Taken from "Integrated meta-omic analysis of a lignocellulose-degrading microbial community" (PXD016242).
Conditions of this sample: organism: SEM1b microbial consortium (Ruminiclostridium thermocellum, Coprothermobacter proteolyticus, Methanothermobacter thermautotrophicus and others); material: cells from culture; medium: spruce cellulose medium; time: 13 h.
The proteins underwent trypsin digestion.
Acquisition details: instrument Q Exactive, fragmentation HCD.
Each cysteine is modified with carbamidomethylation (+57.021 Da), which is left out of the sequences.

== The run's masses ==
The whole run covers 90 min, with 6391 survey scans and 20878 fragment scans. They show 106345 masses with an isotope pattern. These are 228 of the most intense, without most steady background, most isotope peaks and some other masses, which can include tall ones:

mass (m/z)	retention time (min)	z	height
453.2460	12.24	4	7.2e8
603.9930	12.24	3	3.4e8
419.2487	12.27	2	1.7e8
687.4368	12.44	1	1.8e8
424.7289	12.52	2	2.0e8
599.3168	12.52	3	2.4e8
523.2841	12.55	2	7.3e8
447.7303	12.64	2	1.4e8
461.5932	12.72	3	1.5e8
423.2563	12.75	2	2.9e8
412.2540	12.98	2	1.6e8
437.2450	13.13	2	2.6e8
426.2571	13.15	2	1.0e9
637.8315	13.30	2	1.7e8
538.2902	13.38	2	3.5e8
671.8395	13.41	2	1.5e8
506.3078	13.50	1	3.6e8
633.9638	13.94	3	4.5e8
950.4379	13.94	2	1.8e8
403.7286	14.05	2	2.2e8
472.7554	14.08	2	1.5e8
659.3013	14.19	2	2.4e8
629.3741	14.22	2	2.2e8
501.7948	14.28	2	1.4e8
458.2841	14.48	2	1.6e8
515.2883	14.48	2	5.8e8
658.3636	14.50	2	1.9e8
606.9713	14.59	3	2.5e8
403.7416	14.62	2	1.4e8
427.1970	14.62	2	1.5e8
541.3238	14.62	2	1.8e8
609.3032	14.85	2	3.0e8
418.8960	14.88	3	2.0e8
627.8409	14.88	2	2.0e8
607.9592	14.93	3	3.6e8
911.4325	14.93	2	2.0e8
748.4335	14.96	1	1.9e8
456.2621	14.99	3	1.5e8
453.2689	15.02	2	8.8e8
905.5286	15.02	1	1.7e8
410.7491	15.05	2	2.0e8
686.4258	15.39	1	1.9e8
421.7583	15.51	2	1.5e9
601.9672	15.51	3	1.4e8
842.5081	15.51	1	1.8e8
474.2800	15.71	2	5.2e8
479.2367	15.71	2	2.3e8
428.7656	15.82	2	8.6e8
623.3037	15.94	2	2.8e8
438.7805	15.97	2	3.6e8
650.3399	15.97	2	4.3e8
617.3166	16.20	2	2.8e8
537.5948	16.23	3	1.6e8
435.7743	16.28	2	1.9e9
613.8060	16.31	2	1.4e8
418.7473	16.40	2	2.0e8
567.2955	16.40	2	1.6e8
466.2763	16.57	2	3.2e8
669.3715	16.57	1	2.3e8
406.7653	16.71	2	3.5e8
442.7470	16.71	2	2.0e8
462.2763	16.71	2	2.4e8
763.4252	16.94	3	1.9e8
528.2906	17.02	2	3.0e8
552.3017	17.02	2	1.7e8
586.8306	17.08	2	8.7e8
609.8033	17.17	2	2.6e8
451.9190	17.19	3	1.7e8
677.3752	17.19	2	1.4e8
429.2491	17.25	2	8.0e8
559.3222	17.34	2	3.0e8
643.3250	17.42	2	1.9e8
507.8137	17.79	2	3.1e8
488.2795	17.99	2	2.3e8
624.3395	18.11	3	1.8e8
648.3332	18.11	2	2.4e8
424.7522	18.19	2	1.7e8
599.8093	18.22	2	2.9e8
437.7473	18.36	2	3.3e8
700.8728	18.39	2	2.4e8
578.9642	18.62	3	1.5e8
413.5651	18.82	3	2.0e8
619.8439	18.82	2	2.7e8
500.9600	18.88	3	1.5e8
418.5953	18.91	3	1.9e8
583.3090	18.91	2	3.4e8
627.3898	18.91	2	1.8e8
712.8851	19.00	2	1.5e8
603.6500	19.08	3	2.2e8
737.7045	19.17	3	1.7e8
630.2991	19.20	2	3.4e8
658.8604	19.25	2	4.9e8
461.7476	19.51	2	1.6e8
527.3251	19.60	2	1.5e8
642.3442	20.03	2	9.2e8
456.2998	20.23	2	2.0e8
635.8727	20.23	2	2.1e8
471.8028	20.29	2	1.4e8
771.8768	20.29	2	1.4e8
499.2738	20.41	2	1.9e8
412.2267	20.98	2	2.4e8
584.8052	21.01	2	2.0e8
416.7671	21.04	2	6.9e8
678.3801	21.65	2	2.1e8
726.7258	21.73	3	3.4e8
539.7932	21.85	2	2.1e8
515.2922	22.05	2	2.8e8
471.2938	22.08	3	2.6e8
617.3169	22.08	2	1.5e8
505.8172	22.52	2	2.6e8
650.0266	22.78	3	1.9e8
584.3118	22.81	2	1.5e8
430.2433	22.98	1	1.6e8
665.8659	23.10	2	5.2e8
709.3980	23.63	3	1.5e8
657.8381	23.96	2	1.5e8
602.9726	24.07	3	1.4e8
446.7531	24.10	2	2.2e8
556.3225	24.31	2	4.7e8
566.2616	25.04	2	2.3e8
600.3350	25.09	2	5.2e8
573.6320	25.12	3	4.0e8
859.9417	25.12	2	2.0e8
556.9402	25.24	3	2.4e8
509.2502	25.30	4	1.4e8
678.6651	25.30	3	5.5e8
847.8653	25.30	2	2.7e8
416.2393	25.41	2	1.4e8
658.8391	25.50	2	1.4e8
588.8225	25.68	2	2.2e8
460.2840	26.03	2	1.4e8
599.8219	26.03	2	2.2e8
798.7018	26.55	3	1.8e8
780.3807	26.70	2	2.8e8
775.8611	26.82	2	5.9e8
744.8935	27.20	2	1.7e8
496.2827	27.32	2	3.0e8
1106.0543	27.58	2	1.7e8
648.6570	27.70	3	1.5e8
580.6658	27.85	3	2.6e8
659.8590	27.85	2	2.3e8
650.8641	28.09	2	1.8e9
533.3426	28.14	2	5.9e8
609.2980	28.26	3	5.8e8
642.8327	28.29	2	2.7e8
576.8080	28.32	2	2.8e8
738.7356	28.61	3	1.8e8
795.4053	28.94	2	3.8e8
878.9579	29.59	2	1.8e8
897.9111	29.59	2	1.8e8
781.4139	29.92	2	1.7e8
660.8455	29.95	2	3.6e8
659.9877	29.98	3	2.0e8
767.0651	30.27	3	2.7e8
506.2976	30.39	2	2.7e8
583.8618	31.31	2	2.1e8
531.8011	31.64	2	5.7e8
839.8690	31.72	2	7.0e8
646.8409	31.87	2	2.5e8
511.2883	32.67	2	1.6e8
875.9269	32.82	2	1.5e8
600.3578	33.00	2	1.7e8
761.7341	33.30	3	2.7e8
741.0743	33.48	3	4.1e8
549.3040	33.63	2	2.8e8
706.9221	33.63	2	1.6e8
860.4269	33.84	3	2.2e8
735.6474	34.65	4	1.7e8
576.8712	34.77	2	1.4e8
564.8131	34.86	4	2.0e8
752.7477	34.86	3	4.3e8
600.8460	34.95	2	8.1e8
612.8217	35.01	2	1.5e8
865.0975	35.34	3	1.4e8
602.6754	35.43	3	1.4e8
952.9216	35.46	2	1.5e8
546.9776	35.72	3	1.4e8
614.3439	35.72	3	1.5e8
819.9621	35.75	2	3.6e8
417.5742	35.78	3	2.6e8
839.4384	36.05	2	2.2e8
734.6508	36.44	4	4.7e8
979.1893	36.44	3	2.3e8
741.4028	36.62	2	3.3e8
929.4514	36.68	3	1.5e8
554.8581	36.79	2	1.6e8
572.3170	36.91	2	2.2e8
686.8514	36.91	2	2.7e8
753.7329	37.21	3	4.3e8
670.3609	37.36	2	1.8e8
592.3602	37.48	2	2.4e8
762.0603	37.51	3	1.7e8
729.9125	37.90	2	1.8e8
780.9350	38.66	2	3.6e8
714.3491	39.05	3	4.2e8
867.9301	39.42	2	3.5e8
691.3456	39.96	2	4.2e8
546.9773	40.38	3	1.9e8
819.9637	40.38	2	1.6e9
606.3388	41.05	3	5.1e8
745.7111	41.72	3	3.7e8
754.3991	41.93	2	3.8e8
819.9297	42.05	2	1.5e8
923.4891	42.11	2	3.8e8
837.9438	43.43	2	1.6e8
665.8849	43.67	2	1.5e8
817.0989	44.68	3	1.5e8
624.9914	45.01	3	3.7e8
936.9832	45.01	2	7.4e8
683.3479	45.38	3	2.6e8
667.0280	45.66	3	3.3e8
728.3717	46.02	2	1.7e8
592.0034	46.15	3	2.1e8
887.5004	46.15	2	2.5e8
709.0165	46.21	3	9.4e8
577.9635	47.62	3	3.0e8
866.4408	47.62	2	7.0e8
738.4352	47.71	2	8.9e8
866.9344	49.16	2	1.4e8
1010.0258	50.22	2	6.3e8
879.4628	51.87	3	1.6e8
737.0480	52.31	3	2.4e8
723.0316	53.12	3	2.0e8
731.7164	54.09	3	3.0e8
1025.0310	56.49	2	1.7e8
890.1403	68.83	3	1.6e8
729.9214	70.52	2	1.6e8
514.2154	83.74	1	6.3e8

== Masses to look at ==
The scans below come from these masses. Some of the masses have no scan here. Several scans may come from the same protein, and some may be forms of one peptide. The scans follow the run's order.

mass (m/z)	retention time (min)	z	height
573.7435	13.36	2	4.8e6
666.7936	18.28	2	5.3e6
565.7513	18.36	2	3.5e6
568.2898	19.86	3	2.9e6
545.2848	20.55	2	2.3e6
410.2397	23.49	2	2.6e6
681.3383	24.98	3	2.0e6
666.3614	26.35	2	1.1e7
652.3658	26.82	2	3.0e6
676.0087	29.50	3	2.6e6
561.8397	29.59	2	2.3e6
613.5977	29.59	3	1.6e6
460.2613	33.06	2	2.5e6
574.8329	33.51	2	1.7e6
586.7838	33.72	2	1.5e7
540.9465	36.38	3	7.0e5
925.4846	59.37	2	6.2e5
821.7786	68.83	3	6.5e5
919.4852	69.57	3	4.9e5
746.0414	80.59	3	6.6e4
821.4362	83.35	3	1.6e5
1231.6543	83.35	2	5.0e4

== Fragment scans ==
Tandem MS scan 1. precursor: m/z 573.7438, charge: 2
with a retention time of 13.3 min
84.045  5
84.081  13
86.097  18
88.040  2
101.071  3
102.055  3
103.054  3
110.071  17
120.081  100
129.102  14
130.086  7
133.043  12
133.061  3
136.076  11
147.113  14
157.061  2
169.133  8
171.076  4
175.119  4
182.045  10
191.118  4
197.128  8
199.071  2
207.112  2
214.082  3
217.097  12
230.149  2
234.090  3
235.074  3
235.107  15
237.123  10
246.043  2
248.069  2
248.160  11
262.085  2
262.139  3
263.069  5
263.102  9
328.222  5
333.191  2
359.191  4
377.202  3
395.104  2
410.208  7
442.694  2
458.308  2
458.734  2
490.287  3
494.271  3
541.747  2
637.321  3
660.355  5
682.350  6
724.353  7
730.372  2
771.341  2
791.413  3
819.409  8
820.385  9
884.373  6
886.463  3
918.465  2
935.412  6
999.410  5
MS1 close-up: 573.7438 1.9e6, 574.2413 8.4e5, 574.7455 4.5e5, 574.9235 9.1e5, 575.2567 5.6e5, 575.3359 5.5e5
Best candidate: DM[+15.9949]LDDAHWK [90%]
Protein: 5,10-methenyltetrahydromethanopterin hydrogenase (HA285_01090, A0A7J4MUD6, Methanothermobacter thermautotrophicus)
Marked peaks:
84.045  5 [n/a]
84.081  13 [imm K-17]
86.097  18 [imm L/I]
88.040  2 [a1]
101.071  3 [n/a]
102.055  3 [n/a]
103.054  3 [n/a]
110.071  17 [imm H]
120.081  100 [n/a]
129.102  14 [y1-18]
130.086  7 [y1-17]
133.043  12 [n/a]
133.061  3 [n/a]
136.076  11 [n/a]
147.113  14 [y1]
157.061  2 [n/a]
169.133  8 [n/a]
171.076  4 [n/a]
175.119  4 [n/a]
182.045  10 [n/a]
191.118  4 [n/a]
197.128  8 [n/a]
199.071  2 [b2-64]
207.112  2 [n/a]
214.082  3 [n/a]
217.097  12 [n/a]
230.149  2 [n/a]
234.090  3 [n/a]
235.074  3 [a2]
235.107  15 [n/a]
237.123  10 [n/a]
246.043  2 [n/a]
248.069  2 [n/a]
248.160  11 [n/a]
262.085  2 [n/a]
262.139  3 [n/a]
263.069  5 [b2]
263.102  9 [n/a]
328.222  5 [n/a]
333.191  2 [y2]
359.191  4 [n/a]
377.202  3 [n/a]
395.104  2 [n/a]
410.208  7 [n/a]
442.694  2 [n/a]
458.308  2 [n/a]
458.734  2 [n/a]
490.287  3 [n/a]
494.271  3 [n/a]
541.747  2 [prec-64(2+)]
637.321  3 [n/a]
660.355  5 [n/a]
682.350  6 [n/a]
724.353  7 [n/a]
730.372  2 [n/a]
771.341  2 [y6]
791.413  3 [n/a]
819.409  8 [n/a]
820.385  9 [n/a]
884.373  6 [n/a]
886.463  3 [n/a]
918.465  2 [n/a]
935.412  6 [n/a]
999.410  5 [n/a]

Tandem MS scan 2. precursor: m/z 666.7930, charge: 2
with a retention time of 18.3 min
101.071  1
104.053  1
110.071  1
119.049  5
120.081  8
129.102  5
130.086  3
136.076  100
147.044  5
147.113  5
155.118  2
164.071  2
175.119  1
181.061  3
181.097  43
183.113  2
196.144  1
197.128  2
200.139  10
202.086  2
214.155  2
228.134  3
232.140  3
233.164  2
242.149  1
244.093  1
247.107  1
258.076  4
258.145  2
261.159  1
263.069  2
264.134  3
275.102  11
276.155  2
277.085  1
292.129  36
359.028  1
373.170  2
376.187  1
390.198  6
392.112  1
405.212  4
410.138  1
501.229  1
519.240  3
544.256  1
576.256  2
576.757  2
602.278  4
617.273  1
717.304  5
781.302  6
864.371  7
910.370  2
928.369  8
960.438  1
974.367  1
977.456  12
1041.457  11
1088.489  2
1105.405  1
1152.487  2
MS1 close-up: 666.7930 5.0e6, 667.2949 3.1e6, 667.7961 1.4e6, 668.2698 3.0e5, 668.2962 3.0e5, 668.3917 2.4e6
Best candidate: unidentified

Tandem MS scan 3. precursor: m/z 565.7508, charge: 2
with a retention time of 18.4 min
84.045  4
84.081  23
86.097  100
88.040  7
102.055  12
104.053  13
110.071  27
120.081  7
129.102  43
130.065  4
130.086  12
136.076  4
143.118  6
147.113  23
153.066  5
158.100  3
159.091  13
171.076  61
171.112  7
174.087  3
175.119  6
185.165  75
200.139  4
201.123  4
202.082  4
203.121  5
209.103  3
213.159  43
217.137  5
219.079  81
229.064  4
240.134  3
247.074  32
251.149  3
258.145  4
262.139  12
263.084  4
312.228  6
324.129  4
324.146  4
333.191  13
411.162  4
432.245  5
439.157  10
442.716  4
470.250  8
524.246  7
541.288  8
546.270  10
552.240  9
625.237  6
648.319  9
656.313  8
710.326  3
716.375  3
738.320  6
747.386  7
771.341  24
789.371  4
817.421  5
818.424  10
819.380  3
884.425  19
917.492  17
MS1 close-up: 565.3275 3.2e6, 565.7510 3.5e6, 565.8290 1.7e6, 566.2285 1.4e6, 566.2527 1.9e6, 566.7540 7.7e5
Relative to scan 1, this peptide measures about 15.99 Da lighter. Recurring here: scan 1's y1, y2 and y6.
Best candidate: DMLDDAHWK [99%]
Protein: 5,10-methenyltetrahydromethanopterin hydrogenase (HA285_01090, A0A7J4MUD6, Methanothermobacter thermautotrophicus)
Marked peaks:
84.045  4 [n/a]
84.081  23 [imm K-17]
86.097  100 [imm L/I]
88.040  7 [a1]
102.055  12 [n/a]
104.053  13 [imm M]
110.071  27 [imm H]
120.081  7 [n/a]
129.102  43 [y1-18]
130.065  4 [n/a]
130.086  12 [y1-17]
136.076  4 [n/a]
143.118  6 [n/a]
147.113  23 [y1]
153.066  5 [n/a]
158.100  3 [n/a]
159.091  13 [imm W]
171.076  61 [n/a]
171.112  7 [n/a]
174.087  3 [n/a]
175.119  6 [n/a]
185.165  75 [n/a]
200.139  4 [n/a]
201.123  4 [n/a]
202.082  4 [n/a]
203.121  5 [n/a]
209.103  3 [internal AH]
213.159  43 [n/a]
217.137  5 [n/a]
219.079  81 [a2]
229.064  4 [b2-18]
240.134  3 [n/a]
247.074  32 [b2]
251.149  3 [n/a]
258.145  4 [n/a]
262.139  12 [n/a]
263.084  4 [n/a]
312.228  6 [n/a]
324.129  4 [internal DAH]
324.146  4 [internal HW]
333.191  13 [y2]
411.162  4 [n/a]
432.245  5 [n/a]
439.157  10 [internal DDAH]
442.716  4 [y7(2+)]
470.250  8 [y3]
524.246  7 [n/a]
541.288  8 [y4]
546.270  10 [n/a]
552.240  9 [n/a]
625.237  6 [n/a]
648.319  9 [n/a]
656.313  8 [y5]
710.326  3 [n/a]
716.375  3 [n/a]
738.320  6 [n/a]
747.386  7 [n/a]
771.341  24 [y6]
789.371  4 [n/a]
817.421  5 [n/a]
818.424  10 [n/a]
819.380  3 [n/a]
884.425  19 [y7]
917.492  17 [n/a]

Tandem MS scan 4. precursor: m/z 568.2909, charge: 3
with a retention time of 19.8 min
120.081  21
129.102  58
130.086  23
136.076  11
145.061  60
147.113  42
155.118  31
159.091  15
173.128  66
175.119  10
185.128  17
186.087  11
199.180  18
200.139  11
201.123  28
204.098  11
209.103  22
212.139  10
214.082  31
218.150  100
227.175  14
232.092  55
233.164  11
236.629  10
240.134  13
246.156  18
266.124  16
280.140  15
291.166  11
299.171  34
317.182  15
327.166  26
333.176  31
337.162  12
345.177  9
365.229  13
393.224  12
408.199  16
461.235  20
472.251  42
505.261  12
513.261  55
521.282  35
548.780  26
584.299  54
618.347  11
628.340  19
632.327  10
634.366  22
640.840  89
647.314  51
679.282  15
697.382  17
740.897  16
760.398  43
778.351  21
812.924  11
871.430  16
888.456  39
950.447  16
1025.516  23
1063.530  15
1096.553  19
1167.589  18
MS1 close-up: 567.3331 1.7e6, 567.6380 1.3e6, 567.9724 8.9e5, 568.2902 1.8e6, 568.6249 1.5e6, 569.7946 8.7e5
Best candidate: no reliable match

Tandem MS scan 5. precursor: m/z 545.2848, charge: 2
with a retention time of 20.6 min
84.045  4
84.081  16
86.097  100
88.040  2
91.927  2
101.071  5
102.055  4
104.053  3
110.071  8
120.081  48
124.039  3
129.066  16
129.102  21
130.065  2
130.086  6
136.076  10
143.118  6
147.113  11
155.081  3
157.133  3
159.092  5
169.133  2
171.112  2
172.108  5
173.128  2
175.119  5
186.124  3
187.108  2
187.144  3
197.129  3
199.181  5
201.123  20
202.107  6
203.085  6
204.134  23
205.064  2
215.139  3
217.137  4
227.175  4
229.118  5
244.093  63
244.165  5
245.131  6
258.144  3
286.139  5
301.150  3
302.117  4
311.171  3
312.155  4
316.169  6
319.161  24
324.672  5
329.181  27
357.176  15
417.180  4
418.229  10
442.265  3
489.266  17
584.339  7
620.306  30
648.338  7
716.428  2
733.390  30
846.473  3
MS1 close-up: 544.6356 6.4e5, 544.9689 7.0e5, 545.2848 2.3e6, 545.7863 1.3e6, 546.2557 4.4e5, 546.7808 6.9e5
Best candidate: AGDIIMAVDGK [99%]
Protein: Carboxyl-protease (COPRO5265_0964, B5Y942, Coprothermobacter proteolyticus)
Marked peaks:
84.045  4 [n/a]
84.081  16 [imm K-17]
86.097  100 [imm L/I]
88.040  2 [imm D]
91.927  2 [n/a]
101.071  5 [a2]
102.055  4 [n/a]
104.053  3 [imm M]
110.071  8 [n/a]
120.081  48 [n/a]
124.039  3 [n/a]
129.066  16 [b2]
129.102  21 [y1-18]
130.065  2 [n/a]
130.086  6 [y1-17]
136.076  10 [n/a]
143.118  6 [internal AV-28]
147.113  11 [y1]
155.081  3 [n/a]
157.133  3 [n/a]
159.092  5 [n/a]
169.133  2 [n/a]
171.112  2 [internal AV]
172.108  5 [n/a]
173.128  2 [n/a]
175.119  5 [n/a]
186.124  3 [y2-18]
187.108  2 [y2-17]
187.144  3 [n/a]
197.129  3 [n/a]
199.181  5 [internal II-28]
201.123  20 [internal DI-28]
202.107  6 [n/a]
203.085  6 [internal MA]
204.134  23 [y2]
205.064  2 [n/a]
215.139  3 [n/a]
217.137  4 [internal IM-28]
227.175  4 [internal II]
229.118  5 [internal DI]
244.093  63 [b3]
244.165  5 [n/a]
245.131  6 [internal IM]
258.144  3 [n/a]
286.139  5 [internal GDI]
301.150  3 [y3-18]
302.117  4 [n/a]
311.171  3 [n/a]
312.155  4 [n/a]
316.169  6 [internal IMA]
319.161  24 [y3]
324.672  5 [n/a]
329.181  27 [a4]
357.176  15 [b4]
417.180  4 [internal MAVD]
418.229  10 [y4]
442.265  3 [n/a]
489.266  17 [y5]
584.339  7 [n/a]
620.306  30 [y6]
648.338  7 [n/a]
716.428  2 [n/a]
733.390  30 [y7]
846.473  3 [y8]

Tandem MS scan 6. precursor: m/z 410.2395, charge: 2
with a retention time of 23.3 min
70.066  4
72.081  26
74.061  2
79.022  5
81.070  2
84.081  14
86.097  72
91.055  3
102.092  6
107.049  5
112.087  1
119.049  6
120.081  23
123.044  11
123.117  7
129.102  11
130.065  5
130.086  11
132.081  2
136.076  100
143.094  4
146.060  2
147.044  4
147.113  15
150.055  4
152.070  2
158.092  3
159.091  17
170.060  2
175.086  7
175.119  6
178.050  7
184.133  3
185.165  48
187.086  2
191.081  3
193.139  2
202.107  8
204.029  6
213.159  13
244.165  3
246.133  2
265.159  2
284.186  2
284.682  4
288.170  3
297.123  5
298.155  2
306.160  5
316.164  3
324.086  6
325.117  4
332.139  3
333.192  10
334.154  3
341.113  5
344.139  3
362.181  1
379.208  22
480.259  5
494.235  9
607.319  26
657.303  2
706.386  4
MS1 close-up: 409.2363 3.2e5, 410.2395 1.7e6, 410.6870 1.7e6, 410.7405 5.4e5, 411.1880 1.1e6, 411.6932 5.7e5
Best candidate: LVLDGFR [95%]
Protein: Aminotransferase (aspC, L7VIP0, Thermoclostridium stercorarium)
Marked peaks:
70.066  4 [n/a]
72.081  26 [imm V]
74.061  2 [n/a]
79.022  5 [n/a]
81.070  2 [n/a]
84.081  14 [n/a]
86.097  72 [imm L/I]
91.055  3 [n/a]
102.092  6 [n/a]
107.049  5 [n/a]
112.087  1 [imm R-17]
119.049  6 [n/a]
120.081  23 [imm F]
123.044  11 [n/a]
123.117  7 [n/a]
129.102  11 [n/a]
130.065  5 [n/a]
130.086  11 [n/a]
132.081  2 [n/a]
136.076  100 [n/a]
143.094  4 [n/a]
146.060  2 [n/a]
147.044  4 [n/a]
147.113  15 [n/a]
150.055  4 [n/a]
152.070  2 [n/a]
158.092  3 [y1-17]
159.091  17 [n/a]
170.060  2 [n/a]
175.086  7 [n/a]
175.119  6 [y1]
178.050  7 [n/a]
184.133  3 [n/a]
185.165  48 [a2]
187.086  2 [n/a]
191.081  3 [n/a]
193.139  2 [n/a]
202.107  8 [n/a]
204.029  6 [n/a]
213.159  13 [b2]
244.165  3 [n/a]
246.133  2 [n/a]
265.159  2 [n/a]
284.186  2 [n/a]
284.682  4 [n/a]
288.170  3 [n/a]
297.123  5 [n/a]
298.155  2 [n/a]
306.160  5 [n/a]
316.164  3 [n/a]
324.086  6 [n/a]
325.117  4 [n/a]
332.139  3 [n/a]
333.192  10 [n/a]
334.154  3 [n/a]
341.113  5 [n/a]
344.139  3 [n/a]
362.181  1 [y3-17]
379.208  22 [y3]
480.259  5 [n/a]
494.235  9 [y4]
607.319  26 [y5]
657.303  2 [n/a]
706.386  4 [y6]

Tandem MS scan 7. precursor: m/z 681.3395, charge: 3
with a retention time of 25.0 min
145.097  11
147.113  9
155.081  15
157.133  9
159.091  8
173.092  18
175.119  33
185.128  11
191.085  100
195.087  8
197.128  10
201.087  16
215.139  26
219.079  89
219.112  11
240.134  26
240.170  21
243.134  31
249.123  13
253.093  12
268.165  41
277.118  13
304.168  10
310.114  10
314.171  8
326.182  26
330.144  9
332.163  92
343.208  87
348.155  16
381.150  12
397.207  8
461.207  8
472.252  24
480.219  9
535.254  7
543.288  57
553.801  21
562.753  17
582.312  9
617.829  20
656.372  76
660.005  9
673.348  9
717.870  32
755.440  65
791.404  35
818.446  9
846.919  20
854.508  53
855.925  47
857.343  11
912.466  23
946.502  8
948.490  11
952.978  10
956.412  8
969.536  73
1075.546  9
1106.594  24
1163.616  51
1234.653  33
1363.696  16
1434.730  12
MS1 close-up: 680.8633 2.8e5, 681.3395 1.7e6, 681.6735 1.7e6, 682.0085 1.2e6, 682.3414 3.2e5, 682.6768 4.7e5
Best candidate: M[+15.9949]AIEFAEAGHDVVLAEPAR [99%]
Protein: 5,10-methenyltetrahydromethanopterin hydrogenase (HA285_01090, A0A7J4MUD6, Methanothermobacter thermautotrophicus)
Marked peaks:
145.097  11 [n/a]
147.113  9 [n/a]
155.081  15 [b2-64]
157.133  9 [internal AI-28]
159.091  8 [n/a]
173.092  18 [internal AE-28]
175.119  33 [y1]
185.128  11 [internal AI]
191.085  100 [a2]
195.087  8 [internal GH]
197.128  10 [n/a]
201.087  16 [internal AE]
215.139  26 [internal IE-28]
219.079  89 [b2]
219.112  11 [internal FA]
240.134  26 [n/a]
240.170  21 [n/a]
243.134  31 [internal IE]
249.123  13 [internal EF-28]
253.093  12 [internal HD]
268.165  41 [b3-64]
277.118  13 [internal EF]
304.168  10 [a3]
310.114  10 [internal GHD]
314.171  8 [internal AIE]
326.182  26 [y3-17]
330.144  9 [internal EFA-18]
332.163  92 [b3]
343.208  87 [y3]
348.155  16 [internal EFA]
381.150  12 [internal AGHD]
397.207  8 [b4-64]
461.207  8 [b4]
472.252  24 [y4]
480.219  9 [n/a]
535.254  7 [n/a]
543.288  57 [y5]
553.801  21 [y10(2+)]
562.753  17 [n/a]
582.312  9 [y11(2+)]
617.829  20 [y12(2+)]
656.372  76 [y6]
660.005  9 [prec-64(3+)]
673.348  9 [y13-18(2+)]
717.870  32 [y14(2+)]
755.440  65 [y7]
791.404  35 [y15(2+)]
818.446  9 [n/a]
846.919  20 [y16-18(2+)]
854.508  53 [y8]
855.925  47 [y16(2+)]
857.343  11 [n/a]
912.466  23 [y17(2+)]
946.502  8 [n/a]
948.490  11 [n/a]
952.978  10 [n/a]
956.412  8 [n/a]
969.536  73 [y9]
1075.546  9 [n/a]
1106.594  24 [y10]
1163.616  51 [y11]
1234.653  33 [y12]
1363.696  16 [y13]
1434.730  12 [y14]

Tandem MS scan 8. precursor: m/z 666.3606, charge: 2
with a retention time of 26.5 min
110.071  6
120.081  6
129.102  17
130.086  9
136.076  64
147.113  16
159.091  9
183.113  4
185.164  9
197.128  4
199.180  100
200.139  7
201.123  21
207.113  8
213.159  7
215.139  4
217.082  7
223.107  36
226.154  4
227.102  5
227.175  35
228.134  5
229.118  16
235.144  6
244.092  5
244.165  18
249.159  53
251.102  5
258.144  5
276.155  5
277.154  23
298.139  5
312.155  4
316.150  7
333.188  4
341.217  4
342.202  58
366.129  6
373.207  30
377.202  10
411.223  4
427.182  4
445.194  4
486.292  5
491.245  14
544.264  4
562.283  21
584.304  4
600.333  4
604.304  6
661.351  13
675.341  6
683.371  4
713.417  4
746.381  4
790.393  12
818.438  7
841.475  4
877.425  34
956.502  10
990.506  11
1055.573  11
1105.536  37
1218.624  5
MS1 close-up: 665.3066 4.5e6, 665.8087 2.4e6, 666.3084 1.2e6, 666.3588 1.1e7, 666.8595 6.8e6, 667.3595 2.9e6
Best candidate: LYVDQLNLPEK [90%]
Protein: 5,10-methenyltetrahydromethanopterin hydrogenase (HA285_01090, A0A7J4MUD6, Methanothermobacter thermautotrophicus)
Marked peaks:
110.071  6 [n/a]
120.081  6 [n/a]
129.102  17 [y1-18]
130.086  9 [y1-17]
136.076  64 [imm Y]
147.113  16 [y1]
159.091  9 [n/a]
183.113  4 [n/a]
185.164  9 [n/a]
197.128  4 [n/a]
199.180  100 [n/a]
200.139  7 [n/a]
201.123  21 [n/a]
207.113  8 [n/a]
213.159  7 [n/a]
215.139  4 [n/a]
217.082  7 [n/a]
223.107  36 [n/a]
226.154  4 [n/a]
227.102  5 [n/a]
227.175  35 [n/a]
228.134  5 [n/a]
229.118  16 [n/a]
235.144  6 [n/a]
244.092  5 [n/a]
244.165  18 [n/a]
249.159  53 [a2]
251.102  5 [n/a]
258.144  5 [y2-18]
276.155  5 [y2]
277.154  23 [b2]
298.139  5 [n/a]
312.155  4 [n/a]
316.150  7 [n/a]
333.188  4 [n/a]
341.217  4 [internal LNL]
342.202  58 [n/a]
366.129  6 [n/a]
373.207  30 [y3]
377.202  10 [n/a]
411.223  4 [n/a]
427.182  4 [n/a]
445.194  4 [n/a]
486.292  5 [y4]
491.245  14 [b4]
544.264  4 [n/a]
562.283  21 [n/a]
584.304  4 [n/a]
600.333  4 [y5]
604.304  6 [n/a]
661.351  13 [n/a]
675.341  6 [n/a]
683.371  4 [n/a]
713.417  4 [y6]
746.381  4 [n/a]
790.393  12 [n/a]
818.438  7 [n/a]
841.475  4 [y7]
877.425  34 [n/a]
956.502  10 [y8]
990.506  11 [n/a]
1055.573  11 [y9]
1105.536  37 [n/a]
1218.624  5 [y10]

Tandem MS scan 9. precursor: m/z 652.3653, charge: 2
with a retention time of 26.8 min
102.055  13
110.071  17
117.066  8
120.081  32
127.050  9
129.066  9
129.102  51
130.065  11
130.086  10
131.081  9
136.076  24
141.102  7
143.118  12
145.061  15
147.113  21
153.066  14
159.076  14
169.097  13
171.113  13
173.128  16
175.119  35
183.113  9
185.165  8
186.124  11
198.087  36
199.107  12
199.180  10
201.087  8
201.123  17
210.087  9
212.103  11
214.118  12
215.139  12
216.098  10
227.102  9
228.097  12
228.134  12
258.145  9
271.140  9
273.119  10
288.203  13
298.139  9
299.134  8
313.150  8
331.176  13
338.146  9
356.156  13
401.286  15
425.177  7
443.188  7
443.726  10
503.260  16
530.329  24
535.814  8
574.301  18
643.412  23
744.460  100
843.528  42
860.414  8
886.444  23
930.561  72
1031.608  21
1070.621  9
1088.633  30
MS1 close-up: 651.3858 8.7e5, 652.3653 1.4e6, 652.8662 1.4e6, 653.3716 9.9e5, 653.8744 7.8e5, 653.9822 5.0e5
Best candidate: GSAGTSVTLEILR [99%]
Protein: Carboxyl-protease (COPRO5265_0964, B5Y942, Coprothermobacter proteolyticus)
Marked peaks:
102.055  13 [imm E]
110.071  17 [n/a]
117.066  8 [a2]
120.081  32 [n/a]
127.050  9 [b2-18]
129.066  9 [internal AG]
129.102  51 [n/a]
130.065  11 [n/a]
130.086  10 [n/a]
131.081  9 [internal SA-28]
136.076  24 [n/a]
141.102  7 [n/a]
143.118  12 [n/a]
145.061  15 [b2]
147.113  21 [n/a]
153.066  14 [n/a]
159.076  14 [internal SA]
169.097  13 [n/a]
171.113  13 [n/a]
173.128  16 [internal VT-28]
175.119  35 [y1]
183.113  9 [internal VT-18]
185.165  8 [n/a]
186.124  11 [n/a]
198.087  36 [b3-18]
199.107  12 [n/a]
199.180  10 [n/a]
201.087  8 [n/a]
201.123  17 [internal VT]
210.087  9 [n/a]
212.103  11 [n/a]
214.118  12 [n/a]
215.139  12 [internal TL]
216.098  10 [b3]
227.102  9 [n/a]
228.097  12 [n/a]
228.134  12 [n/a]
258.145  9 [n/a]
271.140  9 [n/a]
273.119  10 [b4]
288.203  13 [y2]
298.139  9 [n/a]
299.134  8 [n/a]
313.150  8 [n/a]
331.176  13 [n/a]
338.146  9 [n/a]
356.156  13 [b5-18]
401.286  15 [y3]
425.177  7 [n/a]
443.188  7 [b6-18]
443.726  10 [n/a]
503.260  16 [n/a]
530.329  24 [y4]
535.814  8 [y10-18(2+)]
574.301  18 [n/a]
643.412  23 [y5]
744.460  100 [y6]
843.528  42 [y7]
860.414  8 [n/a]
886.444  23 [n/a]
930.561  72 [y8]
1031.608  21 [y9]
1070.621  9 [y10-18]
1088.633  30 [y10]

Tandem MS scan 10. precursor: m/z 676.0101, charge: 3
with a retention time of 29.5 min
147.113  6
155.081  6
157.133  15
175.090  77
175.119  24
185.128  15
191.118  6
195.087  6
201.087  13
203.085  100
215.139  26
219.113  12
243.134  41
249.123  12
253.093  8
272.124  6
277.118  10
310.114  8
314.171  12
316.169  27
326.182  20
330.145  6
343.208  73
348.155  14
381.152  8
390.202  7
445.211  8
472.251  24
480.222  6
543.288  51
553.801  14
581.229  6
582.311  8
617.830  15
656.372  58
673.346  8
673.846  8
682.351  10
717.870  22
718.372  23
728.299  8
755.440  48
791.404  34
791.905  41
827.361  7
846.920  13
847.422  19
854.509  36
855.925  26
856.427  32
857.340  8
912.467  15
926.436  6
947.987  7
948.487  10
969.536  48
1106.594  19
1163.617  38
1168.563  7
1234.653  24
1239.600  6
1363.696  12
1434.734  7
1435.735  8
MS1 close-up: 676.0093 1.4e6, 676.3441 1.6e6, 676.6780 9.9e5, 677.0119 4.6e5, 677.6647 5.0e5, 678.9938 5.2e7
Compared with scan 7, this peptide measures about 15.99 Da lighter. Shared peaks include that scan's y12, y12(2+), y13, y14, y14(2+), y15(2+), y16(2+) and y17(2+). Shifted by that mass: scan 7's b2 to 203.085, b3 to 316.169, b4 to 445.211.
Best candidate: MAIEFAEAGHDVVLAEPAR [99%]
Protein: 5,10-methenyltetrahydromethanopterin hydrogenase (HA285_01090, A0A7J4MUD6, Methanothermobacter thermautotrophicus)
Marked peaks:
147.113  6 [n/a]
155.081  6 [n/a]
157.133  15 [internal AI-28]
175.090  77 [a2]
175.119  24 [y1]
185.128  15 [internal AI]
191.118  6 [internal FA-28]
195.087  6 [internal GH]
201.087  13 [internal AE]
203.085  100 [b2]
215.139  26 [internal IE-28]
219.113  12 [internal FA]
243.134  41 [internal IE]
249.123  12 [internal EF-28]
253.093  8 [internal HD]
272.124  6 [internal AEA]
277.118  10 [internal EF]
310.114  8 [internal GHD]
314.171  12 [internal AIE]
316.169  27 [b3]
326.182  20 [y3-17]
330.145  6 [internal EFA-18]
343.208  73 [y3]
348.155  14 [internal EFA]
381.152  8 [internal AGHD]
390.202  7 [internal IEF]
445.211  8 [b4]
472.251  24 [y4]
480.222  6 [n/a]
543.288  51 [y5]
553.801  14 [y10(2+)]
581.229  6 [n/a]
582.311  8 [y11(2+)]
617.830  15 [y12(2+)]
656.372  58 [y6]
673.346  8 [y13-18(2+)]
673.846  8 [y13-18(2+) M+1]
682.351  10 [y13(2+)]
717.870  22 [y14(2+)]
718.372  23 [y14(2+) M+1]
728.299  8 [n/a]
755.440  48 [y7]
791.404  34 [y15(2+)]
791.905  41 [y15(2+) M+1]
827.361  7 [n/a]
846.920  13 [y16-18(2+)]
847.422  19 [y16-18(2+) M+1]
854.509  36 [y8]
855.925  26 [y16(2+)]
856.427  32 [y16(2+) M+1]
857.340  8 [n/a]
912.467  15 [y17(2+)]
926.436  6 [n/a]
947.987  7 [y18(2+)]
948.487  10 [y18(2+) M+1]
969.536  48 [y9]
1106.594  19 [y10]
1163.617  38 [y11]
1168.563  7 [n/a]
1234.653  24 [y12]
1239.600  6 [n/a]
1363.696  12 [y13]
1434.734  7 [y14]
1435.735  8 [y14 M+1]

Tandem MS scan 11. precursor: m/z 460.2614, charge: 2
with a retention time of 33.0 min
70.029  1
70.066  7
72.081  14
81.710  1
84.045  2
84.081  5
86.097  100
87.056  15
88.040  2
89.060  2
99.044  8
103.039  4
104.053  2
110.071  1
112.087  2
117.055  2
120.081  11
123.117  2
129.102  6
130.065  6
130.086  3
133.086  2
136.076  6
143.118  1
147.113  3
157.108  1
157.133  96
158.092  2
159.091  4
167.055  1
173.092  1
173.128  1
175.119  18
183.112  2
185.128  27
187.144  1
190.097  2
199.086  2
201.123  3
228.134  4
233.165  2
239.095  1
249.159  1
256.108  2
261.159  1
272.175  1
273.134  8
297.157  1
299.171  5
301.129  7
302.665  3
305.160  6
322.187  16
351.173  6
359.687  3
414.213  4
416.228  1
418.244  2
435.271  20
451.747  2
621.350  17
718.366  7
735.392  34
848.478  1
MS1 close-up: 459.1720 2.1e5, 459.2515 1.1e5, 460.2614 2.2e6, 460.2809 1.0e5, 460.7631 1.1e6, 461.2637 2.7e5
Best candidate: no reliable match

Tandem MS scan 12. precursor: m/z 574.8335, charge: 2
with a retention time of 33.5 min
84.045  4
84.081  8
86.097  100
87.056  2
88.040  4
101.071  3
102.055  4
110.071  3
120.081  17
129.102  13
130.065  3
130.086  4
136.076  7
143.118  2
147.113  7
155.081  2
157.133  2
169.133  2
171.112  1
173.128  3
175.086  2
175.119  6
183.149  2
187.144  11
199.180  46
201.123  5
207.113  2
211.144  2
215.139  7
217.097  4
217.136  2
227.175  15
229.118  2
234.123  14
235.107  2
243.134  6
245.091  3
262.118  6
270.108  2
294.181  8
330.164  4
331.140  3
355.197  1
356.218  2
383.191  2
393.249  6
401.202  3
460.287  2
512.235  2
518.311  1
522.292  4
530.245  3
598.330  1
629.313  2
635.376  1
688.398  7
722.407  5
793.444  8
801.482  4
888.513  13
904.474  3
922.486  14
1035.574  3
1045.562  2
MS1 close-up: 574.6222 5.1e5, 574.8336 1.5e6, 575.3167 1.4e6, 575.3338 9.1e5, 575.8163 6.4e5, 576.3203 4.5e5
Best candidate: LLEASLEVFK [99%]
Protein: Carboxyl-protease (COPRO5265_0964, B5Y942, Coprothermobacter proteolyticus)
Marked peaks:
84.045  4 [imm E-18]
84.081  8 [imm K-17]
86.097  100 [imm L/I]
87.056  2 [n/a]
88.040  4 [n/a]
101.071  3 [n/a]
102.055  4 [imm E]
110.071  3 [n/a]
120.081  17 [imm F]
129.102  13 [y1-18]
130.065  3 [n/a]
130.086  4 [y1-17]
136.076  7 [n/a]
143.118  2 [n/a]
147.113  7 [y1]
155.081  2 [n/a]
157.133  2 [n/a]
169.133  2 [n/a]
171.112  1 [n/a]
173.128  3 [internal SL-28]
175.086  2 [n/a]
175.119  6 [n/a]
183.149  2 [n/a]
187.144  11 [n/a]
199.180  46 [a2]
201.123  5 [internal SL]
207.113  2 [n/a]
211.144  2 [n/a]
215.139  7 [internal LE-28]
217.097  4 [n/a]
217.136  2 [n/a]
227.175  15 [b2]
229.118  2 [internal EV]
234.123  14 [n/a]
235.107  2 [n/a]
243.134  6 [internal LE]
245.091  3 [n/a]
262.118  6 [n/a]
270.108  2 [n/a]
294.181  8 [y2]
330.164  4 [internal SLE]
331.140  3 [n/a]
355.197  1 [n/a]
356.218  2 [b3]
383.191  2 [n/a]
393.249  6 [y3]
401.202  3 [internal LEAS]
460.287  2 [n/a]
512.235  2 [n/a]
518.311  1 [n/a]
522.292  4 [y4]
530.245  3 [n/a]
598.330  1 [n/a]
629.313  2 [n/a]
635.376  1 [y5]
688.398  7 [n/a]
722.407  5 [y6]
793.444  8 [y7]
801.482  4 [n/a]
888.513  13 [n/a]
904.474  3 [y8-18]
922.486  14 [y8]
1035.574  3 [y9]
1045.562  2 [n/a]

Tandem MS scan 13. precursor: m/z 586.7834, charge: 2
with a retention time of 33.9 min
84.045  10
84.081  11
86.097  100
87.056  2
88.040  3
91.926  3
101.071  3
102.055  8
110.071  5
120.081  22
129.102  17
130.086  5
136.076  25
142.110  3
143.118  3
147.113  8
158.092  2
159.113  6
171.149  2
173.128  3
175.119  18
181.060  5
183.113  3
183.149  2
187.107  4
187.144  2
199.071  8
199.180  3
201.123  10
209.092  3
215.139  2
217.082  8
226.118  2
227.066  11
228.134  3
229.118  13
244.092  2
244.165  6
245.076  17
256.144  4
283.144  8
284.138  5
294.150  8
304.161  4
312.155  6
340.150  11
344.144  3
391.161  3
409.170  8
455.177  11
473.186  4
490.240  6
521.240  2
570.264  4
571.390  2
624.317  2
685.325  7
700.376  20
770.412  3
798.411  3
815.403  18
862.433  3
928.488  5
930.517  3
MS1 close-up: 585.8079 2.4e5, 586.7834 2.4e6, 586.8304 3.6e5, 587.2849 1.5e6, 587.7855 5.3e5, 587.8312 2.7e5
Best candidate: YFDLINEMK [90%]
Protein: Aminotransferase (aspC, L7VIP0, Thermoclostridium stercorarium)
Marked peaks:
84.045  10 [imm E-18]
84.081  11 [imm K-17]
86.097  100 [imm L/I]
87.056  2 [imm N]
88.040  3 [imm D]
91.926  3 [n/a]
101.071  3 [n/a]
102.055  8 [imm E]
110.071  5 [n/a]
120.081  22 [imm F]
129.102  17 [y1-18]
130.086  5 [y1-17]
136.076  25 [imm Y]
142.110  3 [n/a]
143.118  3 [n/a]
147.113  8 [y1]
158.092  2 [n/a]
159.113  6 [n/a]
171.149  2 [n/a]
173.128  3 [n/a]
175.119  18 [n/a]
181.060  5 [n/a]
183.113  3 [n/a]
183.149  2 [n/a]
187.107  4 [n/a]
187.144  2 [n/a]
199.071  8 [n/a]
199.180  3 [n/a]
201.123  10 [n/a]
209.092  3 [n/a]
215.139  2 [n/a]
217.082  8 [n/a]
226.118  2 [n/a]
227.066  11 [n/a]
228.134  3 [n/a]
229.118  13 [n/a]
244.092  2 [n/a]
244.165  6 [n/a]
245.076  17 [n/a]
256.144  4 [n/a]
283.144  8 [a2]
284.138  5 [n/a]
294.150  8 [n/a]
304.161  4 [n/a]
312.155  6 [n/a]
340.150  11 [n/a]
344.144  3 [n/a]
391.161  3 [n/a]
409.170  8 [n/a]
455.177  11 [n/a]
473.186  4 [n/a]
490.240  6 [n/a]
521.240  2 [y4]
570.264  4 [n/a]
571.390  2 [n/a]
624.317  2 [n/a]
685.325  7 [n/a]
700.376  20 [n/a]
770.412  3 [n/a]
798.411  3 [n/a]
815.403  18 [n/a]
862.433  3 [y7]
928.488  5 [n/a]
930.517  3 [n/a]

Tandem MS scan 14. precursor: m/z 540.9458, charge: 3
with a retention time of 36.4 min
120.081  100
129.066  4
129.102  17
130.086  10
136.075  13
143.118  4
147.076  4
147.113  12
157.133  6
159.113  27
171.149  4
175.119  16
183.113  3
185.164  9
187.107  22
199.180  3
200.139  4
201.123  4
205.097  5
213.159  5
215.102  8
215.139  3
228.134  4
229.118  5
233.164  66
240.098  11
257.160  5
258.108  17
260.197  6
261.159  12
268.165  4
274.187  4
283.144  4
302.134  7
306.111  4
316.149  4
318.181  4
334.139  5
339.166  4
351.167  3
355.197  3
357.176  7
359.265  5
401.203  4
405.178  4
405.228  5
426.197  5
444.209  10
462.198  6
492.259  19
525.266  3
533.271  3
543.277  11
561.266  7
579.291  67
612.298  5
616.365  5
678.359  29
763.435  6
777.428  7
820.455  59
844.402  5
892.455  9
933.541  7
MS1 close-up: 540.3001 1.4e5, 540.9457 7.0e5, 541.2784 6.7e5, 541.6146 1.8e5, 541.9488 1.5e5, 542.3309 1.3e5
Best candidate: SVEQVSVDVVSSMVR [99%]
Protein: Carboxyl-protease (COPRO5265_0964, B5Y942, Coprothermobacter proteolyticus)
Marked peaks:
120.081  100 [n/a]
129.066  4 [n/a]
129.102  17 [n/a]
130.086  10 [n/a]
136.075  13 [n/a]
143.118  4 [n/a]
147.076  4 [n/a]
147.113  12 [n/a]
157.133  6 [n/a]
159.113  27 [a2]
171.149  4 [n/a]
175.119  16 [y1]
183.113  3 [n/a]
185.164  9 [n/a]
187.107  22 [b2]
199.180  3 [n/a]
200.139  4 [n/a]
201.123  4 [n/a]
205.097  5 [n/a]
213.159  5 [n/a]
215.102  8 [n/a]
215.139  3 [n/a]
228.134  4 [n/a]
229.118  5 [n/a]
233.164  66 [n/a]
240.098  11 [n/a]
257.160  5 [y2-17]
258.108  17 [n/a]
260.197  6 [n/a]
261.159  12 [n/a]
268.165  4 [n/a]
274.187  4 [y2]
283.144  4 [n/a]
302.134  7 [internal SVD]
306.111  4 [internal SSM]
316.149  4 [b3]
318.181  4 [n/a]
334.139  5 [n/a]
339.166  4 [internal VEQ-18]
351.167  3 [n/a]
355.197  3 [n/a]
357.176  7 [internal VEQ]
359.265  5 [n/a]
401.203  4 [internal VSVD]
405.178  4 [internal VSSM]
405.228  5 [y3]
426.197  5 [b4-18]
444.209  10 [b4]
462.198  6 [n/a]
492.259  19 [y4]
525.266  3 [b5-18]
533.271  3 [n/a]
543.277  11 [b5]
561.266  7 [n/a]
579.291  67 [y5]
612.298  5 [b6-18]
616.365  5 [n/a]
678.359  29 [y6]
763.435  6 [n/a]
777.428  7 [y7]
820.455  59 [n/a]
844.402  5 [b8]
892.455  9 [y8]
933.541  7 [n/a]

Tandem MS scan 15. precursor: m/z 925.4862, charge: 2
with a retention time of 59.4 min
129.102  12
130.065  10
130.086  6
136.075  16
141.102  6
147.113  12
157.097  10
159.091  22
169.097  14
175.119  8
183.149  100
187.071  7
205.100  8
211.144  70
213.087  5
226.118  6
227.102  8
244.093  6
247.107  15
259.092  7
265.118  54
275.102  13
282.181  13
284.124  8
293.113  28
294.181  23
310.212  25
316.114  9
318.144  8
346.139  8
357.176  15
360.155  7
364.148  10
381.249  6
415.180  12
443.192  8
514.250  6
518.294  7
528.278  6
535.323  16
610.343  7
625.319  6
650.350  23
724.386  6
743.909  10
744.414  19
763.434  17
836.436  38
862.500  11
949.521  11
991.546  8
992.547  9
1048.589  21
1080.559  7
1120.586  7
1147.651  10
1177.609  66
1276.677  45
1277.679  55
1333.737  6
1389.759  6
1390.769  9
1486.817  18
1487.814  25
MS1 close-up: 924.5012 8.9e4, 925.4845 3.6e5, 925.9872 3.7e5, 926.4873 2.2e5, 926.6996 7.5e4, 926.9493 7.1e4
Best candidate: EYAPIVGEEVIDQLFK [99%]
Protein: Trehalose phosphorylase, putative (COPRO5265_1552, B5Y6D0, Coprothermobacter proteolyticus)
Marked peaks:
129.102  12 [y1-18]
130.065  10 [n/a]
130.086  6 [y1-17]
136.075  16 [imm Y]
141.102  6 [n/a]
147.113  12 [y1]
157.097  10 [n/a]
159.091  22 [n/a]
169.097  14 [n/a]
175.119  8 [n/a]
183.149  100 [n/a]
187.071  7 [n/a]
205.100  8 [n/a]
211.144  70 [n/a]
213.087  5 [n/a]
226.118  6 [n/a]
227.102  8 [n/a]
244.093  6 [n/a]
247.107  15 [n/a]
259.092  7 [n/a]
265.118  54 [a2]
275.102  13 [b2-18]
282.181  13 [internal API]
284.124  8 [n/a]
293.113  28 [b2]
294.181  23 [y2]
310.212  25 [internal PIV]
316.114  9 [internal GEE]
318.144  8 [n/a]
346.139  8 [b3-18]
357.176  15 [internal IDQ]
360.155  7 [n/a]
364.148  10 [b3]
381.249  6 [internal APIV]
415.180  12 [internal VGEE]
443.192  8 [b4-18]
514.250  6 [n/a]
518.294  7 [y4-17]
528.278  6 [n/a]
535.323  16 [y4]
610.343  7 [n/a]
625.319  6 [internal PIVGEE]
650.350  23 [y5]
724.386  6 [n/a]
743.909  10 [y13(2+)]
744.414  19 [n/a]
763.434  17 [y6]
836.436  38 [n/a]
862.500  11 [y7]
949.521  11 [n/a]
991.546  8 [y8]
992.547  9 [y8 M+1]
1048.589  21 [n/a]
1080.559  7 [n/a]
1120.586  7 [y9]
1147.651  10 [n/a]
1177.609  66 [y10]
1276.677  45 [y11]
1277.679  55 [y11 M+1]
1333.737  6 [n/a]
1389.759  6 [y12]
1390.769  9 [y12 M+1]
1486.817  18 [y13]
1487.814  25 [y13 M+1]

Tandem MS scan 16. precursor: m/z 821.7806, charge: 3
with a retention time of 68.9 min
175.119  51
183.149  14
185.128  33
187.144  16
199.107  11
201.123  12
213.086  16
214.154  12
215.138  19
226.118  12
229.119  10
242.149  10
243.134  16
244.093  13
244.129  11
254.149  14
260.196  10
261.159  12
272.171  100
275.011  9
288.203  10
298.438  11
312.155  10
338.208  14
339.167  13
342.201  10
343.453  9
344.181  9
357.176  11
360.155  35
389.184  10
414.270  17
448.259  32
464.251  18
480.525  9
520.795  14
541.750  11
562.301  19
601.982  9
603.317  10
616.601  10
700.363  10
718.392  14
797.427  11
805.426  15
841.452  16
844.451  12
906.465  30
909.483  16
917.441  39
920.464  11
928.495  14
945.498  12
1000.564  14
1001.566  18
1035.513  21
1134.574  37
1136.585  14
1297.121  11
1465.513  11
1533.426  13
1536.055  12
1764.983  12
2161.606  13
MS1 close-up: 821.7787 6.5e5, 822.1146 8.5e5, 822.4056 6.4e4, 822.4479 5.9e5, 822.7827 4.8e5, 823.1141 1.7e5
Best candidate: QILM[+15.9949]TLQTIASLVETSGVNGMLK [99%]
Protein: 5,10-methenyltetrahydromethanopterin hydrogenase (HA285_01090, A0A7J4MUD6, Methanothermobacter thermautotrophicus)
Marked peaks:
175.119  51 [n/a]
183.149  14 [n/a]
185.128  33 [n/a]
187.144  16 [n/a]
199.107  11 [n/a]
201.123  12 [n/a]
213.086  16 [n/a]
214.154  12 [a2]
215.138  19 [n/a]
226.118  12 [internal SGV-18]
229.119  10 [n/a]
242.149  10 [b2]
243.134  16 [n/a]
244.093  13 [n/a]
244.129  11 [internal SGV]
254.149  14 [n/a]
260.196  10 [y2]
261.159  12 [n/a]
272.171  100 [n/a]
275.011  9 [n/a]
288.203  10 [n/a]
298.438  11 [n/a]
312.155  10 [n/a]
338.208  14 [b3-17]
339.167  13 [n/a]
342.201  10 [internal LVE]
343.453  9 [n/a]
344.181  9 [n/a]
357.176  11 [n/a]
360.155  35 [n/a]
389.184  10 [n/a]
414.270  17 [n/a]
448.259  32 [y4]
464.251  18 [n/a]
480.525  9 [n/a]
520.795  14 [n/a]
541.750  11 [n/a]
562.301  19 [y5]
601.982  9 [n/a]
603.317  10 [b5]
616.601  10 [n/a]
700.363  10 [n/a]
718.392  14 [y7]
797.427  11 [n/a]
805.426  15 [y8]
841.452  16 [n/a]
844.451  12 [b7]
906.465  30 [y9]
909.483  16 [n/a]
917.441  39 [n/a]
920.464  11 [n/a]
928.495  14 [n/a]
945.498  12 [b8]
1000.564  14 [n/a]
1001.566  18 [n/a]
1035.513  21 [y10]
1134.574  37 [y11]
1136.585  14 [n/a]
1297.121  11 [n/a]
1465.513  11 [n/a]
1533.426  13 [n/a]
1536.055  12 [n/a]
1764.983  12 [n/a]
2161.606  13 [n/a]

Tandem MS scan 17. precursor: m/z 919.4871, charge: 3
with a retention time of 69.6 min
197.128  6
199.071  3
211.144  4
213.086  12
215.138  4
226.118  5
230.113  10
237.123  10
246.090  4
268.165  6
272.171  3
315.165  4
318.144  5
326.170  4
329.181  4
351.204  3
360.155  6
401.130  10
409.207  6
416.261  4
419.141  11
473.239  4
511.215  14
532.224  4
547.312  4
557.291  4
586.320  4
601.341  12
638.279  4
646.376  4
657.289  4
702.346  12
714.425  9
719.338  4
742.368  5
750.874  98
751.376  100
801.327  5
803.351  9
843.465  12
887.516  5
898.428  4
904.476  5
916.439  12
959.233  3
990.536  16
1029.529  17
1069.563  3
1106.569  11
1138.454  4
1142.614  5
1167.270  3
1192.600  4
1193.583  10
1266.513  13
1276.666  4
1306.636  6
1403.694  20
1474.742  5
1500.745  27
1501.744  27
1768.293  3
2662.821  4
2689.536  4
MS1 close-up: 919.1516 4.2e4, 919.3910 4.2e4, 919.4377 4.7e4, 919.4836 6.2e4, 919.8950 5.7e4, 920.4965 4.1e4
Best candidate: AGSDPDIFILLLPPNSDFEINALQR with an M+1 precursor [99%]
Protein: Trehalose phosphorylase, putative (COPRO5265_1552, B5Y6D0, Coprothermobacter proteolyticus)
Marked peaks:
197.128  6 [n/a]
199.071  3 [n/a]
211.144  4 [internal LP]
213.086  12 [internal DP]
215.138  4 [n/a]
226.118  5 [n/a]
230.113  10 [n/a]
237.123  10 [n/a]
246.090  4 [n/a]
268.165  6 [n/a]
272.171  3 [n/a]
315.165  4 [n/a]
318.144  5 [n/a]
326.170  4 [internal PDI]
329.181  4 [n/a]
351.204  3 [n/a]
360.155  6 [n/a]
401.130  10 [n/a]
409.207  6 [n/a]
416.261  4 [y3]
419.141  11 [n/a]
473.239  4 [internal PDIF]
511.215  14 [internal PPNSD]
532.224  4 [n/a]
547.312  4 [n/a]
557.291  4 [n/a]
586.320  4 [internal PDIFI]
601.341  12 [y5]
638.279  4 [b7-18]
646.376  4 [n/a]
657.289  4 [n/a]
702.346  12 [y12(2+)]
714.425  9 [y6]
719.338  4 [n/a]
742.368  5 [y13-17(2+)]
750.874  98 [y13(2+)]
751.376  100 [y13(2+) M+1]
801.327  5 [n/a]
803.351  9 [b8]
843.465  12 [y7]
887.516  5 [n/a]
898.428  4 [b9-18]
904.476  5 [n/a]
916.439  12 [b9]
959.233  3 [n/a]
990.536  16 [y8]
1029.529  17 [b10]
1069.563  3 [n/a]
1106.569  11 [n/a]
1138.454  4 [n/a]
1142.614  5 [b11]
1167.270  3 [n/a]
1192.600  4 [y10]
1193.583  10 [n/a]
1266.513  13 [n/a]
1276.666  4 [n/a]
1306.636  6 [y11]
1403.694  20 [y12]
1474.742  5 [n/a]
1500.745  27 [y13]
1501.744  27 [y13 M+1]
1768.293  3 [n/a]
2662.821  4 [n/a]
2689.536  4 [n/a]

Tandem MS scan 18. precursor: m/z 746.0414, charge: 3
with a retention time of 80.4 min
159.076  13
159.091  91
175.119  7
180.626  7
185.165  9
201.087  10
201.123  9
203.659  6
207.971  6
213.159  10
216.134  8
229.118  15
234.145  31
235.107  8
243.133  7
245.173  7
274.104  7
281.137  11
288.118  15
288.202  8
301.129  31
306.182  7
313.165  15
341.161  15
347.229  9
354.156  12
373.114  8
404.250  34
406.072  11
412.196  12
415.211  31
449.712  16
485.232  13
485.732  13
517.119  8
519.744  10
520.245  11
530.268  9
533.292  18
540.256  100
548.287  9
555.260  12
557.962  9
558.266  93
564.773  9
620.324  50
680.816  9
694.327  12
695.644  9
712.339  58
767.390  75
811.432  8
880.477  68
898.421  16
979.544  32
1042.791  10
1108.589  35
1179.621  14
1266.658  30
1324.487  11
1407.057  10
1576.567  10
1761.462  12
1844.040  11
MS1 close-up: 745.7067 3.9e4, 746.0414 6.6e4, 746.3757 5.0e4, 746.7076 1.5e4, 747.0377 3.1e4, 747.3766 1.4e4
Best candidate: no peptide assigned
Part of the spectrum fits: HYASVPGWASAEVIFSEGLSK (3+), giving y2 234.145, b2 301.129, y3 347.229, y4 404.250, y5 533.292, b5 558.266, y6 620.324, b7 712.339, y7 767.390, y8 880.477, b8 898.421, y9 979.544, y10 1108.589, y11 1179.621, y12 1266.658

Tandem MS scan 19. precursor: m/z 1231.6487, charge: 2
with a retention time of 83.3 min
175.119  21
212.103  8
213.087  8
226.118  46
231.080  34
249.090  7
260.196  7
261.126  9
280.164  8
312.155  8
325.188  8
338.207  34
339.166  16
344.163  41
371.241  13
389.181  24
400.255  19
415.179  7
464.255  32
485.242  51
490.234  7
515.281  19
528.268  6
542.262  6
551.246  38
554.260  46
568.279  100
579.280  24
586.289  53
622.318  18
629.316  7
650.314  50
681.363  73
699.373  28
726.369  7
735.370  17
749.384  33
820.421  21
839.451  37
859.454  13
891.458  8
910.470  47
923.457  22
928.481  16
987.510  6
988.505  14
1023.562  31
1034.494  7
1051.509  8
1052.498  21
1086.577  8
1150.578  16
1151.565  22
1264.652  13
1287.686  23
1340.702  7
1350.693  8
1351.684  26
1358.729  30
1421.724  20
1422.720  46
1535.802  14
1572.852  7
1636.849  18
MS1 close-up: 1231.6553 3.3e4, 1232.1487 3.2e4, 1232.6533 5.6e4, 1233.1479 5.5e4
Best candidate: [-17.0265]-QILM[+15.9949]TLQTIASLVETSGVNGM[+15.9949]LK [99%]
Protein: 5,10-methenyltetrahydromethanopterin hydrogenase (HA285_01090, A0A7J4MUD6, Methanothermobacter thermautotrophicus)
Marked peaks:
175.119  21 [n/a]
212.103  8 [n/a]
213.087  8 [n/a]
226.118  46 [n/a]
231.080  34 [n/a]
249.090  7 [n/a]
260.196  7 [y2]
261.126  9 [n/a]
280.164  8 [n/a]
312.155  8 [n/a]
325.188  8 [n/a]
338.207  34 [b3]
339.166  16 [n/a]
344.163  41 [n/a]
371.241  13 [n/a]
389.181  24 [n/a]
400.255  19 [y4-64]
415.179  7 [n/a]
464.255  32 [y4]
485.242  51 [b4]
490.234  7 [internal M[+15.9949]TLQ]
515.281  19 [n/a]
528.268  6 [n/a]
542.262  6 [n/a]
551.246  38 [n/a]
554.260  46 [n/a]
568.279  100 [b5-18]
579.280  24 [n/a]
586.289  53 [b5]
622.318  18 [n/a]
629.316  7 [n/a]
650.314  50 [n/a]
681.363  73 [b6-18]
699.373  28 [b6]
726.369  7 [n/a]
735.370  17 [n/a]
749.384  33 [n/a]
820.421  21 [n/a]
839.451  37 [n/a]
859.454  13 [n/a]
891.458  8 [n/a]
910.470  47 [b8-18]
923.457  22 [n/a]
928.481  16 [b8]
987.510  6 [y10-64]
988.505  14 [n/a]
1023.562  31 [b9-18]
1034.494  7 [n/a]
1051.509  8 [y10]
1052.498  21 [n/a]
1086.577  8 [y11-64]
1150.578  16 [y11]
1151.565  22 [n/a]
1264.652  13 [n/a]
1287.686  23 [n/a]
1340.702  7 [n/a]
1350.693  8 [y13]
1351.684  26 [n/a]
1358.729  30 [n/a]
1421.724  20 [y14]
1422.720  46 [n/a]
1535.802  14 [n/a]
1572.852  7 [n/a]
1636.849  18 [n/a]

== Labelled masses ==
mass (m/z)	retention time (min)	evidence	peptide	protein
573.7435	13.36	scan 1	DM[+15.9949]LDDAHWK	5,10-methenyltetrahydromethanopterin hydrogenase (A0A7J4MUD6)
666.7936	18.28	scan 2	no label	-
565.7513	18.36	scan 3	DMLDDAHWK	5,10-methenyltetrahydromethanopterin hydrogenase (A0A7J4MUD6)
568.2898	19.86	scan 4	no label	-
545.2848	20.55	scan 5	AGDIIMAVDGK	Carboxyl-protease (B5Y942)
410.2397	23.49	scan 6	LVLDGFR	aspC
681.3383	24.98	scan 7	M[+15.9949]AIEFAEAGHDVVLAEPAR	5,10-methenyltetrahydromethanopterin hydrogenase (A0A7J4MUD6)
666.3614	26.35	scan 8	LYVDQLNLPEK	5,10-methenyltetrahydromethanopterin hydrogenase (A0A7J4MUD6)
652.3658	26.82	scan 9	GSAGTSVTLEILR	Carboxyl-protease (B5Y942)
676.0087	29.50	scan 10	MAIEFAEAGHDVVLAEPAR	5,10-methenyltetrahydromethanopterin hydrogenase (A0A7J4MUD6)
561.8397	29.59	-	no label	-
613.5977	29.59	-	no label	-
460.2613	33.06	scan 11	no label	-
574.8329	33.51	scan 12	LLEASLEVFK	Carboxyl-protease (B5Y942)
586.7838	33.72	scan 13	YFDLINEMK	aspC
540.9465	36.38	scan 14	SVEQVSVDVVSSMVR	Carboxyl-protease (B5Y942)
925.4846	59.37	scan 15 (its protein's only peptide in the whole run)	EYAPIVGEEVIDQLFK	Trehalose phosphorylase, putative (B5Y6D0) (rests on one peptide)
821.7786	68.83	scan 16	QILM[+15.9949]TLQTIASLVETSGVNGMLK	5,10-methenyltetrahydromethanopterin hydrogenase (A0A7J4MUD6)
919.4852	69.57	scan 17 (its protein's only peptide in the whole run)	AGSDPDIFILLLPPNSDFEINALQR with an M+1 precursor	Trehalose phosphorylase, putative (B5Y6D0) (rests on one peptide)
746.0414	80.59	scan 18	no label	-
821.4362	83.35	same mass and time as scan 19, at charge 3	[-17.0265]-QILM[+15.9949]TLQTIASLVETSGVNGM[+15.9949]LK	5,10-methenyltetrahydromethanopterin hydrogenase (A0A7J4MUD6)
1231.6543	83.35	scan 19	[-17.0265]-QILM[+15.9949]TLQTIASLVETSGVNGM[+15.9949]LK	5,10-methenyltetrahydromethanopterin hydrogenase (A0A7J4MUD6)

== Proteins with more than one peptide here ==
- Scans 1, 3, 7, 8, 10, 16 and 19: 4 peptides of 5,10-methenyltetrahydromethanopterin hydrogenase (HA285_01090, A0A7J4MUD6, Methanothermobacter thermautotrophicus). These scans cover residues 13-23, 35-62 and 236-258 of its 341 residues.
- Scans 5, 9, 12 and 14: 4 peptides of Carboxyl-protease (COPRO5265_0964, B5Y942, Coprothermobacter proteolyticus). These scans cover residues 133-171 and 368-377 of its 377 residues.
- Scans 6 and 13: 2 peptides of Aminotransferase (aspC, L7VIP0, Thermoclostridium stercorarium). These scans cover residues 22-30 and 301-307 of its 388 residues.
- Scans 15 and 17: 2 peptides of Trehalose phosphorylase, putative (COPRO5265_1552, B5Y6D0, Coprothermobacter proteolyticus). These scans cover residues 6-21 and 273-297 of its 407 residues.